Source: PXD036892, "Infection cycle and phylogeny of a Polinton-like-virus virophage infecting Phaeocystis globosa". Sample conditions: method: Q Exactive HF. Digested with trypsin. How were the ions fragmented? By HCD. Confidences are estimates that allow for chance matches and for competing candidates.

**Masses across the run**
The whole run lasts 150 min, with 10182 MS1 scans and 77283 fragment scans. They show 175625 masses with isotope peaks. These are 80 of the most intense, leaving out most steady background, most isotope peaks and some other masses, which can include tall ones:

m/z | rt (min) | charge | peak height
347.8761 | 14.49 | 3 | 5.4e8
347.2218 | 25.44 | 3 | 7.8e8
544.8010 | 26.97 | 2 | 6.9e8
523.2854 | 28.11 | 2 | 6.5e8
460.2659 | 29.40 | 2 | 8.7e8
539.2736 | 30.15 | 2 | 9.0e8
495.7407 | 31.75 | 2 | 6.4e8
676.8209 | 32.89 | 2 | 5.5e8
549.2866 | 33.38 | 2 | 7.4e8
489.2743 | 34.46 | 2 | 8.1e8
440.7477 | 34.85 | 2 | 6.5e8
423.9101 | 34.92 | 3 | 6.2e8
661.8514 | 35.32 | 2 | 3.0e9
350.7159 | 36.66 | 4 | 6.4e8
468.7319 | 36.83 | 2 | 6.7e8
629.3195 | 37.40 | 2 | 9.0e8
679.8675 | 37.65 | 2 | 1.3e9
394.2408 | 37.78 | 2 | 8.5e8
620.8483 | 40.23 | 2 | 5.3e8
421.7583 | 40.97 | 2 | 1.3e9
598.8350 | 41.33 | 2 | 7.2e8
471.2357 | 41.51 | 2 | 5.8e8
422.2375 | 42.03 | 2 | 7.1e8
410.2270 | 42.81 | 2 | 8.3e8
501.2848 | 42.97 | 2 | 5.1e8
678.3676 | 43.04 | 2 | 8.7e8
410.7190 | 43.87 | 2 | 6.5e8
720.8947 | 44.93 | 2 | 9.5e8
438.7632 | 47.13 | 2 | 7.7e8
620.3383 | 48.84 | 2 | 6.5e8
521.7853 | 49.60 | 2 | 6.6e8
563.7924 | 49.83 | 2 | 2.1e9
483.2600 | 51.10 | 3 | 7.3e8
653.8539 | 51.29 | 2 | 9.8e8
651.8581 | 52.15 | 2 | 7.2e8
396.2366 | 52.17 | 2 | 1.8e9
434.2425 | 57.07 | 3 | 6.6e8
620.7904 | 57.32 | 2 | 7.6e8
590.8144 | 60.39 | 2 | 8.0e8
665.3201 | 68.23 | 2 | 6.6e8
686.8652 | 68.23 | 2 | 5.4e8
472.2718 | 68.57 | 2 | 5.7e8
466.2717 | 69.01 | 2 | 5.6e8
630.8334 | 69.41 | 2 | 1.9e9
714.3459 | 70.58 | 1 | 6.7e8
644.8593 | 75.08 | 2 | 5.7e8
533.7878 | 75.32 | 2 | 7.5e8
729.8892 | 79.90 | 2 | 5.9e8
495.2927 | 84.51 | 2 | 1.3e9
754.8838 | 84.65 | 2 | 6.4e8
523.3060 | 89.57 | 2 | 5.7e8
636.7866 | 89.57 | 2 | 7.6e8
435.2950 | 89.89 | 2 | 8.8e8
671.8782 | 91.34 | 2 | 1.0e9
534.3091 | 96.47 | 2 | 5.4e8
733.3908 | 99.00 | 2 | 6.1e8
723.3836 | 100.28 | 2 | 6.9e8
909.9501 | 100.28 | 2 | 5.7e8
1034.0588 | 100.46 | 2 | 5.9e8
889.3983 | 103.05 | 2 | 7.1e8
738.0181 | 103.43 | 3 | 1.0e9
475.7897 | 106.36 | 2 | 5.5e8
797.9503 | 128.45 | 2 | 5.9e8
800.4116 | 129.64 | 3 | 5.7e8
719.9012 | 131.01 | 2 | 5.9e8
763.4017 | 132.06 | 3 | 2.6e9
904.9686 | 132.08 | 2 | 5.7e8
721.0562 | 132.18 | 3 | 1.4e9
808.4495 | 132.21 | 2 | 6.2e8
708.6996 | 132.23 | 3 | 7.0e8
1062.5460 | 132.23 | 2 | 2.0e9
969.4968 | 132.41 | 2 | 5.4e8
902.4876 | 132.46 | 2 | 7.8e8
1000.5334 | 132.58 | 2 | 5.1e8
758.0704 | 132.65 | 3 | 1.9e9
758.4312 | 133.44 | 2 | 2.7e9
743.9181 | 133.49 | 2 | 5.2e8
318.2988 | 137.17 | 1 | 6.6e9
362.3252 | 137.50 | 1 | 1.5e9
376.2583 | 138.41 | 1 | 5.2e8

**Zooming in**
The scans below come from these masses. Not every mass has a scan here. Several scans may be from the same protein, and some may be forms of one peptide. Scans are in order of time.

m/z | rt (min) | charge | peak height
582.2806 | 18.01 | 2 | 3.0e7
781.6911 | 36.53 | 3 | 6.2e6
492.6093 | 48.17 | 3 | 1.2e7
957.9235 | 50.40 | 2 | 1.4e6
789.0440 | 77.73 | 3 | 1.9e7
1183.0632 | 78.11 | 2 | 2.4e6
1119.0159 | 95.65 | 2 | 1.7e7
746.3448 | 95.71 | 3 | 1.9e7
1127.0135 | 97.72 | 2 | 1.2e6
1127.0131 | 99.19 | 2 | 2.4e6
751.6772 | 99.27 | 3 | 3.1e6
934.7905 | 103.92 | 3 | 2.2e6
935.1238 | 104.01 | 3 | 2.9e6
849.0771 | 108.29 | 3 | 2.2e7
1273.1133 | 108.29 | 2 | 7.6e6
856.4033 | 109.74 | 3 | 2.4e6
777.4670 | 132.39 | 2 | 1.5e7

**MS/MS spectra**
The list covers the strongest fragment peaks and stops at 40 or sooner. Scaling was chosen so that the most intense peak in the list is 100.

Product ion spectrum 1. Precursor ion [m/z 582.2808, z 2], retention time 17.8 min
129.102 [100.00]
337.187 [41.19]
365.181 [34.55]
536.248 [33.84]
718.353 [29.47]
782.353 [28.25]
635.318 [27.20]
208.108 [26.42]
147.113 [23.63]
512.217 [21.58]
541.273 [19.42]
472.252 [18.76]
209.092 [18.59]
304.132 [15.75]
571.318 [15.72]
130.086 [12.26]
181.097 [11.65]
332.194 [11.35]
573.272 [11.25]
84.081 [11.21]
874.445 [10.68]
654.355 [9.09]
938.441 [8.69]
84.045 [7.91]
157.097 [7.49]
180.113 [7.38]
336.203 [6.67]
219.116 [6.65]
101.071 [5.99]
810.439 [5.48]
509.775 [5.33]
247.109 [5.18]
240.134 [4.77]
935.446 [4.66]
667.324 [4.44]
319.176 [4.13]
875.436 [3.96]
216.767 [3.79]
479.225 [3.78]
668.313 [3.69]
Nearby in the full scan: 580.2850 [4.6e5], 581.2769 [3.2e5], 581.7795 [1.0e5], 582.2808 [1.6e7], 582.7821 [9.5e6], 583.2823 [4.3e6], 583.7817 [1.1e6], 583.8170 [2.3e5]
Putative peptide: QPGVM(ox)VGM(ox)GQK (0.99)
Peak labels: y1 = 147.113, y3 = 332.194, y4 = 479.225, y5 = 536.248, y6 = 635.318, y7 = 782.353, y9 = 938.441, y1-18 = 129.102, y1-17 = 130.086, y5-64 = 472.252, y6-64 = 571.318, y7-64 = 718.353, y9-64 = 874.445, b2-18 = 208.108, b2-17 = 209.092, b4-17 = 365.181, b5-17 = 512.217, b7-18 = 667.324, b7-17 = 668.313, a1 = 101.071, prec-18(2+) = 573.272, internal GV = 157.097, internal VM(ox)-28 = 219.116, internal VM(ox) = 247.109, internal GVM(ox) = 304.132, imm(Q-17) = 84.045, imm(K-17) = 84.081

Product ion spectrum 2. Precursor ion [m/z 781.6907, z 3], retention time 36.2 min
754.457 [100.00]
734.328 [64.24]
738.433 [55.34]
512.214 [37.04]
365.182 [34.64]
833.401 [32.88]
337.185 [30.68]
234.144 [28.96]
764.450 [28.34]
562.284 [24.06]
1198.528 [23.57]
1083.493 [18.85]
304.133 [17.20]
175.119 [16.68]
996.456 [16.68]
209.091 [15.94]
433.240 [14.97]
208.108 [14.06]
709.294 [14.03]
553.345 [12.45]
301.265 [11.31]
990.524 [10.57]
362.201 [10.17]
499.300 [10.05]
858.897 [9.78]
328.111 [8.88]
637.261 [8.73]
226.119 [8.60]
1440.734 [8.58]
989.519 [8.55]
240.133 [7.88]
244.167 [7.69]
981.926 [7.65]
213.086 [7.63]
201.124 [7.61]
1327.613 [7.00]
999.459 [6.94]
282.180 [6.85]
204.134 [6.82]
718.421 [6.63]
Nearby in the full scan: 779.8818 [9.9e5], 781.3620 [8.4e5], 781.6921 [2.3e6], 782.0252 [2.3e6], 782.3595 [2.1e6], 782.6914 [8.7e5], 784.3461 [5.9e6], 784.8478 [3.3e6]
Putative peptide: QPGVM(ox)VGM(ox)GQKDSYVGDEAQSK (0.90)
Peak labels: y2 = 234.144, y3 = 362.201, y4 = 433.240, y5 = 562.284, y7 = 734.328, y8 = 833.401, y9 = 996.456, y10 = 1083.493, y11 = 1198.528, b2 = 226.119, b2-18 = 208.108, b2-17 = 209.091, b4-17 = 365.182, b5-17 = 512.214, internal GVM(ox) = 304.133

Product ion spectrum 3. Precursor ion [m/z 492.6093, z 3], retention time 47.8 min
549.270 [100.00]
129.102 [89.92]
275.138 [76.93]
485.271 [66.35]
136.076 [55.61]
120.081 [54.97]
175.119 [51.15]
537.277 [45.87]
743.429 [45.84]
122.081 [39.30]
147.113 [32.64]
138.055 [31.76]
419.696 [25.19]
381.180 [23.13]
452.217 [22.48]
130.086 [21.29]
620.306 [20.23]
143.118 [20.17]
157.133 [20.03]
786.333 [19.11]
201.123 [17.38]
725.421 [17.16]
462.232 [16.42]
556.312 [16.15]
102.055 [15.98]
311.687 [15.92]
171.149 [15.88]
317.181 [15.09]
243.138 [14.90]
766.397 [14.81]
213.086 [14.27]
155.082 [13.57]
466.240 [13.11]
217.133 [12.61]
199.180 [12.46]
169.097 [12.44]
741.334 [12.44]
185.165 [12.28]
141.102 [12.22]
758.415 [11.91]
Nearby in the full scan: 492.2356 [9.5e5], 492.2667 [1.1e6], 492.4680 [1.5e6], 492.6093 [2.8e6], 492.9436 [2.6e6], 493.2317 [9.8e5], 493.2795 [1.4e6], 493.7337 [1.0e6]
Putative peptide: LSKEITALAPASM(ox)K (0.65) or LSKELTALAPASM(ox)K (0.35)
I/L variants: identical fragment masses.
Peak labels (first sequence): y1 = 147.113, y3 = 381.180, y4 = 452.217, y5 = 549.270, y5(2+) = 275.138, y6 = 620.306, b2 = 201.123, b7 = 743.429, y1-18 = 129.102, y1-17 = 130.086, y3-64 = 317.181, y5-64 = 485.271, y5-64(2+) = 243.138, y6-64 = 556.312, b7-18 = 725.421, imm(E) = 102.055

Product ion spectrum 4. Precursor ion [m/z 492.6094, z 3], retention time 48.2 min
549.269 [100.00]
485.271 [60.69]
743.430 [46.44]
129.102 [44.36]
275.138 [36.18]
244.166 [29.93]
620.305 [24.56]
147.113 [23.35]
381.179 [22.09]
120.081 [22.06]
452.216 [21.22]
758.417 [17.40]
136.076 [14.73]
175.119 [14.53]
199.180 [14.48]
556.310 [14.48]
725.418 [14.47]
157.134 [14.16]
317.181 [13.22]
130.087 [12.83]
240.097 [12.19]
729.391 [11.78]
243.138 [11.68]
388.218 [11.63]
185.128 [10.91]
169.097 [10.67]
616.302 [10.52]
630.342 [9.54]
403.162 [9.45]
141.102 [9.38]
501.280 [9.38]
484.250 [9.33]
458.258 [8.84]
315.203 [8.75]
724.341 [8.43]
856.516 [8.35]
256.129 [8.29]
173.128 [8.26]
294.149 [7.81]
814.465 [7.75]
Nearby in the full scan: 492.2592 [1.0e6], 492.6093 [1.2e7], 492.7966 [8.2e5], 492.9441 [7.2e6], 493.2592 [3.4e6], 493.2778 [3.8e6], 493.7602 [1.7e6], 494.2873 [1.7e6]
Putative peptide: LSKEITALAPASM(ox)K (0.65) or LSKELTALAPASM(ox)K (0.35)
I/L variants: identical fragment masses.
Peak labels (first sequence): y1 = 147.113, y2 = 294.149, y3 = 381.179, y4 = 452.216, y5 = 549.269, y5(2+) = 275.138, y6 = 620.305, b4 = 458.258, b7 = 743.430, b8 = 856.516, y1-18 = 129.102, y1-17 = 130.087, y3-64 = 317.181, y4-64 = 388.218, y5-64 = 485.271, y5-64(2+) = 243.138, y6-64 = 556.310, b7-18 = 725.418, a2 = 173.128, internal AP-28 = 141.102, internal AL-28 = 157.134, internal AP = 169.097, internal AL = 185.128, internal PAS = 256.129, internal PASM(ox) = 403.162

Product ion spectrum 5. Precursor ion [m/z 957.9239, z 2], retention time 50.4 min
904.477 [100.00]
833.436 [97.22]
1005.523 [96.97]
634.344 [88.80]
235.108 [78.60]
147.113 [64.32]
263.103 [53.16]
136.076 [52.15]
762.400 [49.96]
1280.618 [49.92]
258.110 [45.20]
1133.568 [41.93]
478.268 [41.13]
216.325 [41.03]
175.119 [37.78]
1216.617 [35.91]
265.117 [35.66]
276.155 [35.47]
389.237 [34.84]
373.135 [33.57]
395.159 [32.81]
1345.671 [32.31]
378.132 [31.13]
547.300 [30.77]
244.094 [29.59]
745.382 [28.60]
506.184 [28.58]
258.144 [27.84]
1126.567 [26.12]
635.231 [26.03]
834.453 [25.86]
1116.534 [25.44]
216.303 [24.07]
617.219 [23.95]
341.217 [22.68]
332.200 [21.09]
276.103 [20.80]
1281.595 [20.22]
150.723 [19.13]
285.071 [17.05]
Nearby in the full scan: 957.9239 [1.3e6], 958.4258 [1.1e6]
Putative peptide: DFDQEM(ox)QTAAQSSALEK (0.99)
Peak labels: y1 = 147.113, y2 = 276.155, y3 = 389.237, y5 = 547.300, y6 = 634.344, y7 = 762.400, y8 = 833.436, y9 = 904.477, y10 = 1005.523, y11 = 1133.568, y12 = 1280.618, b2 = 263.103, b3 = 378.132, b4 = 506.184, b5 = 635.231, y2-18 = 258.144, y7-17 = 745.382, y12-64 = 1216.617, b5-18 = 617.219, a2 = 235.108, internal DQ = 244.094, internal QE = 258.110, internal M(ox)Q = 276.103, internal DQE = 373.135

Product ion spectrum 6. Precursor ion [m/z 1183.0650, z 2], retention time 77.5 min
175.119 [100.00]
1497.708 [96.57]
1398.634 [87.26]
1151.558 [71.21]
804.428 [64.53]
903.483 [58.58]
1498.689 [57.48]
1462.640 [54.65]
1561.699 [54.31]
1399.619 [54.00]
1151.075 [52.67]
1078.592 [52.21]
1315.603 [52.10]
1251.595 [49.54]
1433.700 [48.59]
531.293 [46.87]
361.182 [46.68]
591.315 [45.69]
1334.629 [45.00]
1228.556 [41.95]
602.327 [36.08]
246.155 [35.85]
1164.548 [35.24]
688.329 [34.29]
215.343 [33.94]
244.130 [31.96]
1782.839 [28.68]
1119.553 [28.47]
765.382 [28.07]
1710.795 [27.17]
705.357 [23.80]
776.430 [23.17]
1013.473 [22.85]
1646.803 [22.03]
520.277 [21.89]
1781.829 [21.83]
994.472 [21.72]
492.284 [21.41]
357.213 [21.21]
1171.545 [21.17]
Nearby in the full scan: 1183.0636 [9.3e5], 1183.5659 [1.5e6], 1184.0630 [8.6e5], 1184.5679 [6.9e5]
Putative peptide: KDLYANVVM(ox)SGGTTM(ox)YAGIADR (0.99)
Peak labels: y1 = 175.119, y3 = 361.182, y5 = 531.293, y6 = 602.327, y7 = 765.382, y9 = 1013.473, y11 = 1171.545, y12 = 1228.556, y13 = 1315.603, y14 = 1462.640, y15 = 1561.699, b2 = 244.130, b3 = 357.213, b4 = 520.277, b5 = 591.315, b6 = 705.357, b7 = 804.428, b8 = 903.483, b12 = 1251.595, y14-64 = 1398.634, y15-64 = 1497.708, b6-17 = 688.329, b10-18 = 1119.553, b13-18 = 1334.629, b19-17(2+) = 994.472, a4 = 492.284, a7 = 776.430

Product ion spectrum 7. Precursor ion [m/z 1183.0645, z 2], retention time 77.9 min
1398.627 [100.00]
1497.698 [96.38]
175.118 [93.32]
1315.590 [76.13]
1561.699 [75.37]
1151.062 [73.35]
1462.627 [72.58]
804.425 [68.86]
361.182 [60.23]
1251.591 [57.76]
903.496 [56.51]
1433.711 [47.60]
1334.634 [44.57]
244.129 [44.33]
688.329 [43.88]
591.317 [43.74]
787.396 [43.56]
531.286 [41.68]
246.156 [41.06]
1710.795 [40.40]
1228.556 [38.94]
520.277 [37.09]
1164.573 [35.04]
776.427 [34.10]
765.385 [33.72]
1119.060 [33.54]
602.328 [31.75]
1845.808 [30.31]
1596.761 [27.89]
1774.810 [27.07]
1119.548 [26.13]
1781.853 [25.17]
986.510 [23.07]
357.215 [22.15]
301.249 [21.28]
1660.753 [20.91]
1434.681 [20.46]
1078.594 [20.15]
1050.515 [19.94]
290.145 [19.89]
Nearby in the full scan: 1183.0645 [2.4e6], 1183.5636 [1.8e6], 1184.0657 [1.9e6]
The same precursor as scan 6 and at about the same time. The peaks in common include that scan's y3, y5, y6, y7, y12, y13, y14 and y15.
Putative peptide: KDLYANVVM(ox)SGGTTM(ox)YAGIADR (0.99)
Peak labels: y1 = 175.118, y2 = 290.145, y3 = 361.182, y5 = 531.286, y6 = 602.328, y7 = 765.385, y12 = 1228.556, y13 = 1315.590, y14 = 1462.627, y15 = 1561.699, y16 = 1660.753, y17 = 1774.810, b2 = 244.129, b3 = 357.215, b4 = 520.277, b5 = 591.317, b7 = 804.425, b8 = 903.496, b9 = 1050.515, b12 = 1251.591, y14-64 = 1398.627, y15-64 = 1497.698, y16-64 = 1596.761, y18-64 = 1781.853, b6-17 = 688.329, b7-17 = 787.396, b10-18 = 1119.548, b13-18 = 1334.634, a7 = 776.427, prec-64(2+) = 1151.062

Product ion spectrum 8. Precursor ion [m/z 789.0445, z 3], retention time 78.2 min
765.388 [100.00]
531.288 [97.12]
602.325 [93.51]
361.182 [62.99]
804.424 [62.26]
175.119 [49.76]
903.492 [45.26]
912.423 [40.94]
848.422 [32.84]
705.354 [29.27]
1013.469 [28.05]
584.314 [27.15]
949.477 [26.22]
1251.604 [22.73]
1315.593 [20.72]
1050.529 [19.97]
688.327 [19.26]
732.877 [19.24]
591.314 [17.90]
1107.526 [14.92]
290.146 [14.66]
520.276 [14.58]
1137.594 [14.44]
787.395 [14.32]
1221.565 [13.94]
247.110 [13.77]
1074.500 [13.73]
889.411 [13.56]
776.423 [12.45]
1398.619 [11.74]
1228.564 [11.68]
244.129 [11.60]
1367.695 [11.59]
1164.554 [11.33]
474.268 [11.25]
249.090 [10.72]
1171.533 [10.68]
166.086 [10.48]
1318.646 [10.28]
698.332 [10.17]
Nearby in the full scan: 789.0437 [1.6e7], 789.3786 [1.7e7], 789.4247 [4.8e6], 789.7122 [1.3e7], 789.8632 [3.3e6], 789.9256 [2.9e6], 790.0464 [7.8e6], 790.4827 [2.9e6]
Same neutral mass as scan 7, at another charge and at about the same time. Shared peaks include scan 7's y1, y2, y3, y5, y6, y7, y12 and y13.
Putative peptide: KDLYANVVM(ox)SGGTTM(ox)YAGIADR (0.99)
Peak labels: y1 = 175.119, y2 = 290.146, y3 = 361.182, y4 = 474.268, y5 = 531.288, y6 = 602.325, y7 = 765.388, y8 = 912.423, y9 = 1013.469, y11 = 1171.533, y12 = 1228.564, y13 = 1315.593, b2 = 244.129, b4 = 520.276, b5 = 591.314, b6 = 705.354, b7 = 804.424, b8 = 903.492, b9 = 1050.529, b12 = 1251.604, y6-18 = 584.314, y8-64 = 848.422, y9-64 = 949.477, b6-17 = 688.327, b7-17 = 787.395, internal VM(ox) = 247.110, internal TM(ox) = 249.090

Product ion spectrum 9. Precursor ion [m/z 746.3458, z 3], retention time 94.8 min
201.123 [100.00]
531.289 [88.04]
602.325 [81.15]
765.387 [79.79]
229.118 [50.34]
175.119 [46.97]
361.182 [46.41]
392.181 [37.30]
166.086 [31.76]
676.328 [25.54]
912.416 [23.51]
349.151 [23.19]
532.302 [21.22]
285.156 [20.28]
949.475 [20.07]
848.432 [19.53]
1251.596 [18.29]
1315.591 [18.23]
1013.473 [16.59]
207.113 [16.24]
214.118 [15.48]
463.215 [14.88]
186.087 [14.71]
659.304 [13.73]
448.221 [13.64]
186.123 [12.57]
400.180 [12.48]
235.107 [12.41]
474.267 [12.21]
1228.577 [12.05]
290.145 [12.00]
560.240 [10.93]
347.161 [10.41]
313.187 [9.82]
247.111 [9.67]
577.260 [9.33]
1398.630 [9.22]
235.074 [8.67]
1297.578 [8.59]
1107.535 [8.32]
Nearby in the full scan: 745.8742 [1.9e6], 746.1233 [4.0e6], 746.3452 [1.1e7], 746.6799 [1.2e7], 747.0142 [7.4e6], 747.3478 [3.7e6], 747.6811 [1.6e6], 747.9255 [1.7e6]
Compared with scan 8, this peptide measures about 128.10 Da lighter. Recurring here: scan 8's y3, y4, y5, y6, y7, y8, y9 and y13. Shifted by that mass: that scan's b4 to 392.181 (b3 here), b5 to 463.215 (b4 here), b6 to 577.260 (b5 here), b7 to 676.328 (b6 here).
Putative peptide: DLYANVVM(ox)SGGTTM(ox)YAGIADR (0.99)
Peak labels: y1 = 175.119, y2 = 290.145, y3 = 361.182, y4 = 474.267, y5 = 531.289, y6 = 602.325, y7 = 765.387, y8 = 912.416, y9 = 1013.473, y13 = 1315.591, b2 = 229.118, b3 = 392.181, b4 = 463.215, b5 = 577.260, b6 = 676.328, y9-64 = 949.475, y11-64 = 1107.535, y13-64 = 1251.596, y13-18 = 1297.578, y14-64 = 1398.630, b5-17 = 560.240, b6-17 = 659.304, a2 = 201.123, internal AN = 186.087, internal NV-28 = 186.123, internal YA-28 = 207.113, internal NV = 214.118, internal M(ox)S = 235.074, internal YA = 235.107, internal VM(ox) = 247.111, internal ANV = 285.156, internal NVV = 313.187, internal YAN = 349.151, internal YANV = 448.221

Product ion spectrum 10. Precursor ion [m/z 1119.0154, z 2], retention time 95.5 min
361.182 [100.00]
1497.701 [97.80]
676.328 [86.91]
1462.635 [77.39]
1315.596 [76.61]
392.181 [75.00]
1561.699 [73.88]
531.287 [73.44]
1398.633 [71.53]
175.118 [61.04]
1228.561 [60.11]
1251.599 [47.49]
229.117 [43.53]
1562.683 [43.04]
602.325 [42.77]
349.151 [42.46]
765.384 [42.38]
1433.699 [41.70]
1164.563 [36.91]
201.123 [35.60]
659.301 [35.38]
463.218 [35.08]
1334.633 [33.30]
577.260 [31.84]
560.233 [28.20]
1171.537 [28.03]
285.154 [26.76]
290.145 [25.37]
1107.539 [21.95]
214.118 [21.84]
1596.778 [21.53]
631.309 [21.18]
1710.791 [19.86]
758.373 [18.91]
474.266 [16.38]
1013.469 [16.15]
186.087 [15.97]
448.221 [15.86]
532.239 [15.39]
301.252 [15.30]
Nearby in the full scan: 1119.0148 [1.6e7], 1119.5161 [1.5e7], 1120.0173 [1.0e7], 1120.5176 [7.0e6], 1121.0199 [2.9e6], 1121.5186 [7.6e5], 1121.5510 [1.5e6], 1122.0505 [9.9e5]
The same neutral mass as scan 9, at another charge. The peaks in common include scan 9's y2, y3, y4, y5, y6, y7, y9 and y13.
Putative peptide: DLYANVVM(ox)SGGTTM(ox)YAGIADR (0.99)
Peak labels: y1 = 175.118, y2 = 290.145, y3 = 361.182, y4 = 474.266, y5 = 531.287, y6 = 602.325, y7 = 765.384, y9 = 1013.469, y11 = 1171.537, y12 = 1228.561, y13 = 1315.596, y14 = 1462.635, y15 = 1561.699, b2 = 229.117, b3 = 392.181, b4 = 463.218, b5 = 577.260, b6 = 676.328, y11-64 = 1107.539, y12-64 = 1164.563, y13-64 = 1251.599, y14-64 = 1398.633, y15-64 = 1497.701, b5-17 = 560.233, b6-17 = 659.301, b7-17 = 758.373, a2 = 201.123, internal AN = 186.087, internal NV = 214.118, internal ANV = 285.154, internal YAN = 349.151, internal YANV = 448.221

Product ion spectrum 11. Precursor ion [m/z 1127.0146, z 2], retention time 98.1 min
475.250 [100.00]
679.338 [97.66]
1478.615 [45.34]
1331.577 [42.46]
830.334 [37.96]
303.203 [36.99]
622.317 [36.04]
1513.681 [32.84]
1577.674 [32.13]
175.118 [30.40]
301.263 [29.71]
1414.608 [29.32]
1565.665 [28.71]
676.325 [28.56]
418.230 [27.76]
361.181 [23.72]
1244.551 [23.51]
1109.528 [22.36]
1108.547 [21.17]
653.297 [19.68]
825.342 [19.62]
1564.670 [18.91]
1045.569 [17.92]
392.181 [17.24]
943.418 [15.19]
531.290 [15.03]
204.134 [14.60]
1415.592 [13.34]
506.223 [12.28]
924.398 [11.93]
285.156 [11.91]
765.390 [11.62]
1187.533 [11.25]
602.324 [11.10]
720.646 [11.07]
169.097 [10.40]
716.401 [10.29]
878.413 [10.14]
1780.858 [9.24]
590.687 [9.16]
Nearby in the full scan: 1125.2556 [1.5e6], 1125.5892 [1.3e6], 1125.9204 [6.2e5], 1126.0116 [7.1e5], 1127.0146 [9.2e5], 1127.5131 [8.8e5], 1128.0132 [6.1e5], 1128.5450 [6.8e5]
Relative to scan 10, this peptide measures about 16.00 Da heavier. Recurring here: scan 10's b3, b6, y1, y3, y5, y6 and y7. Moved by the same mass: scan 10's y11 to 1187.533, y12 to 1244.551, y13 to 1331.577, y14 to 1478.615, y15 to 1577.674.
Putative peptide: DLYANVVM(ox)SGGTTM(diox)YAGIADR (0.85) or another sequence or form (0.15)
Peak labels: y1 = 175.118, y3 = 361.181, y5 = 531.290, y6 = 602.324, y7 = 765.390, y11 = 1187.533, y12 = 1244.551, y13 = 1331.577, y14 = 1478.615, y15 = 1577.674, b3 = 392.181, b6 = 676.325, y15-64 = 1513.681, internal ANV = 285.156

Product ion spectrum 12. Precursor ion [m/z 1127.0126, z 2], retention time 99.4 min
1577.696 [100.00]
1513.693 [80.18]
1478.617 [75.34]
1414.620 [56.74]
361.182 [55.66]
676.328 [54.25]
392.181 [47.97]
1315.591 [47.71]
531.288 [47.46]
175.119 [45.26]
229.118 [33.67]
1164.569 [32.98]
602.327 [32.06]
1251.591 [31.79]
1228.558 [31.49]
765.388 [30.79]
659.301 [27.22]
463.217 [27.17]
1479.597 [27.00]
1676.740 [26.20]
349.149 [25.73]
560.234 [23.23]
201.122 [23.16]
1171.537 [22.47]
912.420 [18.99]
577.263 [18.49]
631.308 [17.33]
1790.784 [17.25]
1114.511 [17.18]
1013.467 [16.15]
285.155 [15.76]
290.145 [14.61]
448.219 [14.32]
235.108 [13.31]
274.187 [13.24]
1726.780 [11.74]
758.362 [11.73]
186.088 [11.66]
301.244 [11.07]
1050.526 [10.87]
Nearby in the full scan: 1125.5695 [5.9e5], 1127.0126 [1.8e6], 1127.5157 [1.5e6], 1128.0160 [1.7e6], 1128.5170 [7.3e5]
Same precursor as scan 11. A modification may sit on another residue here, which would move the fragments between the two sites. The peaks in common include that scan's b6, y1, y3, y5, y6, y7, y14 and y15.
Putative peptide: DLYANVVM(diox)SGGTTM(ox)YAGIADR (0.90)
Peak labels: y1 = 175.119, y2 = 290.145, y3 = 361.182, y5 = 531.288, y6 = 602.327, y7 = 765.388, y8 = 912.420, y9 = 1013.467, y10 = 1114.511, y11 = 1171.537, y12 = 1228.558, y13 = 1315.591, y14 = 1478.617, y15 = 1577.696, y16 = 1676.740, y17 = 1790.784, b2 = 229.118, b3 = 392.181, b4 = 463.217, b5 = 577.263, b6 = 676.328, y13-64 = 1251.591, y14-64 = 1414.620, y15-64 = 1513.693, b5-17 = 560.234, b6-17 = 659.301, b7-17 = 758.362, a2 = 201.122, internal AN = 186.088, internal YA = 235.108, internal ANV = 285.155, internal YAN = 349.149, internal YANV = 448.219

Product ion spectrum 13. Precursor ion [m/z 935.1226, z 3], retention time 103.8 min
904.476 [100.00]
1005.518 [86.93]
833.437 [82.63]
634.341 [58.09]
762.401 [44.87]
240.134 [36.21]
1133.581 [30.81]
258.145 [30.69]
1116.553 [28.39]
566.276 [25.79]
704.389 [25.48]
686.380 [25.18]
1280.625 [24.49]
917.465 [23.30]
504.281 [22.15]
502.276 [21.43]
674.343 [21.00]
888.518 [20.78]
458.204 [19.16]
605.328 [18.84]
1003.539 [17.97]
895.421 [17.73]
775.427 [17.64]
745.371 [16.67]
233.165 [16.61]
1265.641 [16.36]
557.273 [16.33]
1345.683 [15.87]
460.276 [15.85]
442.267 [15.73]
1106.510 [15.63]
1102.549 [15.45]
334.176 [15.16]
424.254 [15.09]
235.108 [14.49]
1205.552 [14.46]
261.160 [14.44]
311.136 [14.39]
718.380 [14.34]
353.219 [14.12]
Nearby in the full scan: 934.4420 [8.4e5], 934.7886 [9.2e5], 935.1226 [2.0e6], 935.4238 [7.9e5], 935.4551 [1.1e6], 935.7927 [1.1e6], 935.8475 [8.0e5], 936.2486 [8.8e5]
Putative peptide: EKLAYVALDFDQEM(ox)QTAAQSSALEK with an M+1 precursor (0.99)
Peak labels: y4 = 460.276, y6 = 634.341, y7 = 762.401, y8 = 833.437, y9 = 904.476, y10 = 1005.518, y11 = 1133.581, y12 = 1280.625, b2 = 258.145, b4 = 442.267, b5 = 605.328, b7 = 775.427, b8 = 888.518, b9 = 1003.539, b9(2+) = 502.276, b11 = 1265.641, y7-17 = 745.371, y11-17 = 1116.553, b2-18 = 240.134, b3-18 = 353.219, b4-18 = 424.254, b6-18 = 686.380, internal AY = 235.108, internal AYV = 334.176

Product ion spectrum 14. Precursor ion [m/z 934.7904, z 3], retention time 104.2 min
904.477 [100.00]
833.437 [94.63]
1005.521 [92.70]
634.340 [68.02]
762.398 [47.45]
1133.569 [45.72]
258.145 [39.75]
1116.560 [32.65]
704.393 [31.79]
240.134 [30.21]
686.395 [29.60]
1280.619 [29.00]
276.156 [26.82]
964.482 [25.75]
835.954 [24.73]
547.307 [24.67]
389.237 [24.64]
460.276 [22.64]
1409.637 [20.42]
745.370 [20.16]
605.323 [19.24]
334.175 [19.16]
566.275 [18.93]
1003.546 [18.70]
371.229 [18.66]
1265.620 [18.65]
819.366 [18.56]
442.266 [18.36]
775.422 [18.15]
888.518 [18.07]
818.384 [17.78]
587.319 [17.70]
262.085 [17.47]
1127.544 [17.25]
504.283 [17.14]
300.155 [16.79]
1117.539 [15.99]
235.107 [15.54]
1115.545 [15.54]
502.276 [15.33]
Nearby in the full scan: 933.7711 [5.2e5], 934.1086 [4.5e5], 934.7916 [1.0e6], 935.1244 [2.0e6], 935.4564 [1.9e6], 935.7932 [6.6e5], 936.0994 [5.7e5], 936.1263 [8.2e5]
Relative to scan 5, the neutral mass is about 887.52 Da heavier. The peaks in common include scan 5's y5, y6, y7, y8, y9, y10, y11 and y12.
Putative peptide: EKLAYVALDFDQEM(ox)QTAAQSSALEK (0.99)
Peak labels: y2 = 276.156, y3 = 389.237, y4 = 460.276, y5 = 547.307, y6 = 634.340, y7 = 762.398, y8 = 833.437, y9 = 904.477, y10 = 1005.521, y11 = 1133.569, y12 = 1280.619, b2 = 258.145, b3 = 371.229, b4 = 442.266, b5 = 605.323, b6 = 704.393, b8 = 888.518, b9 = 1003.546, b9(2+) = 502.276, y7-17 = 745.370, y11-17 = 1116.560, b2-18 = 240.134, b5-18 = 587.319, b6-18 = 686.395, internal AY = 235.107, internal ALD = 300.155, internal AYV = 334.175

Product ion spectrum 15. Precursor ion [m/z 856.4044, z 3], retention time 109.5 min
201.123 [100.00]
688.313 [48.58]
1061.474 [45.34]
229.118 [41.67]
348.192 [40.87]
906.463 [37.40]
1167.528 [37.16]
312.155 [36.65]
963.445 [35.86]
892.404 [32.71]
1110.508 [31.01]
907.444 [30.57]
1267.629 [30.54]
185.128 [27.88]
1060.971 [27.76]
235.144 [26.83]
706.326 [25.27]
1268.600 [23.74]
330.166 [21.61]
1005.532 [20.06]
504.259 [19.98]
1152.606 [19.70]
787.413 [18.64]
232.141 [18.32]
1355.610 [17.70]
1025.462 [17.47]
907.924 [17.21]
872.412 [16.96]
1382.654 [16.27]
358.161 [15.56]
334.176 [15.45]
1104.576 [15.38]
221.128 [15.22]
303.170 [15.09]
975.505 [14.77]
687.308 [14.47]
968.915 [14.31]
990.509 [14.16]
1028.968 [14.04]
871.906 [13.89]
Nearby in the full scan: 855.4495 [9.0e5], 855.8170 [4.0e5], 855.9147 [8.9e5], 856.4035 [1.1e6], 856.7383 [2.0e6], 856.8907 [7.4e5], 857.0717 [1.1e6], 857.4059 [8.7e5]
Putative peptide: LAYVALDFDQEM(ox)QTAAQSSALEK with a sodium ion in place of a proton (+21.982 Da); the site is not settled (0.25) or another sequence or form (0.75)
Peak labels: y10 = 1005.532, y17(2+) = 968.915, y18(2+) = 1025.462, y19(2+) = 1060.971, y20(2+) = 1110.508, b2 = 185.128, b3 = 348.192, y19(2+) isotope = 1061.474

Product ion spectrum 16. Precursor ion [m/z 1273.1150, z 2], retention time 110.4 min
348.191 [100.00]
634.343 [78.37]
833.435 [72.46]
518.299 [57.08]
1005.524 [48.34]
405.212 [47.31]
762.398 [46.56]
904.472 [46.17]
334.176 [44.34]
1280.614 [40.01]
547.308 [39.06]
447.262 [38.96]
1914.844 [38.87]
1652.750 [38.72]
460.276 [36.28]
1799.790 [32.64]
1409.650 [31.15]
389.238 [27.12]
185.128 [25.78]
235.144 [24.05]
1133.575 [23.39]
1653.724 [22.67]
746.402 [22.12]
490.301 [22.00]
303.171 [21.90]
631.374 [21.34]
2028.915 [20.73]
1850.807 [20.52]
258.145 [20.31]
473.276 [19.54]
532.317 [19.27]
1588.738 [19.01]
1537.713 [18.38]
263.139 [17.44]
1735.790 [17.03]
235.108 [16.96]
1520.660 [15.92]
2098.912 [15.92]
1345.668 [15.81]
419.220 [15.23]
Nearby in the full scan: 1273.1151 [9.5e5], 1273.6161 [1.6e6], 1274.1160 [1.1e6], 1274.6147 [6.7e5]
Against scan 14, this peptide measures about 257.13 Da lighter. Recurring here: scan 14's y5, y6, y7, y8, y9, y10, y11 and y12. Moved by the same mass: scan 14's b4 to 185.128 (b2 here), b5 to 348.191 (b3 here), b6 to 447.262 (b4 here), b8 to 631.374 (b6 here), b9 to 746.402 (b7 here).
Putative peptide: LAYVALDFDQEM(ox)QTAAQSSALEK (0.99)
Peak labels: y3 = 389.238, y4 = 460.276, y5 = 547.308, y6 = 634.343, y7 = 762.398, y8 = 833.435, y9 = 904.472, y10 = 1005.524, y11 = 1133.575, y12 = 1280.614, y13 = 1409.650, y14 = 1537.713, y15 = 1652.750, y16 = 1799.790, y17 = 1914.844, b2 = 185.128, b3 = 348.191, b4 = 447.262, b5 = 518.299, b6 = 631.374, b7 = 746.402, y2-18 = 258.145, y15-64 = 1588.738, a5 = 490.301, internal AY = 235.108, internal YV-28 = 235.144, internal YV = 263.139, internal AYV = 334.176, internal AYVA = 405.212

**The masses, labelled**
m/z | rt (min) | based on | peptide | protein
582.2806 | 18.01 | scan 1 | QPGVM(ox)VGM(ox)GQK | Actin (A0A6T7U5C1)
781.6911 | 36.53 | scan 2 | QPGVM(ox)VGM(ox)GQKDSYVGDEAQSK | Actin (A0A6T7U5C1)
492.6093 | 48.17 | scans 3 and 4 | LSKEITALAPASM(ox)K (I or L uncertain) | Actin (A0A6T7U5C1)
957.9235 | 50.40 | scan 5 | DFDQEM(ox)QTAAQSSALEK | Actin (A0A6T7U5C1)
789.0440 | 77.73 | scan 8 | KDLYANVVM(ox)SGGTTM(ox)YAGIADR | Actin (A0A6T7U5C1)
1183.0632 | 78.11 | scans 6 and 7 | KDLYANVVM(ox)SGGTTM(ox)YAGIADR | Actin (A0A6T7U5C1)
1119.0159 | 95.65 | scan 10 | DLYANVVM(ox)SGGTTM(ox)YAGIADR | Actin (A0A6T7U5C1)
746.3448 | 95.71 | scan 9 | DLYANVVM(ox)SGGTTM(ox)YAGIADR | Actin (A0A6T7U5C1)
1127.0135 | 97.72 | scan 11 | DLYANVVM(ox)SGGTTM(diox)YAGIADR | Actin (A0A6T7U5C1)
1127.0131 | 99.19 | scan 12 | DLYANVVM(diox)SGGTTM(ox)YAGIADR | Actin (A0A6T7U5C1)
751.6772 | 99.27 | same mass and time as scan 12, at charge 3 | DLYANVVM(diox)SGGTTM(ox)YAGIADR | Actin (A0A6T7U5C1)
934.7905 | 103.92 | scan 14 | EKLAYVALDFDQEM(ox)QTAAQSSALEK | Actin (A0A6T7U5C1)
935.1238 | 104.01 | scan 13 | EKLAYVALDFDQEM(ox)QTAAQSSALEK with an M+1 precursor | Actin (A0A6T7U5C1)
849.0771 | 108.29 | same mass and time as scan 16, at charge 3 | LAYVALDFDQEM(ox)QTAAQSSALEK | Actin (A0A6T7U5C1)
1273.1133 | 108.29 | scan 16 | LAYVALDFDQEM(ox)QTAAQSSALEK | Actin (A0A6T7U5C1)
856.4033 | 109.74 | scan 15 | LAYVALDFDQEM(ox)QTAAQSSALEK plus a sodium ion in place of a proton (+21.982 Da), site not determined (only a guess) | Actin (A0A6T7U5C1), if the peptide is right
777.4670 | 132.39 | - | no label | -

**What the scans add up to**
- Scans 1, 2, 3, 4, 5, 6, 7, 8, 9, 10, 11, 12, 13, 14 and 16: 8 peptides of Actin (PANT1444_LOCUS18605, A0A6T7U5C1, Phaeocystis antarctica). These scans cover residues 41-62, 215-239 and 292-327 of its 333 residues. Scan 15 may belong here too.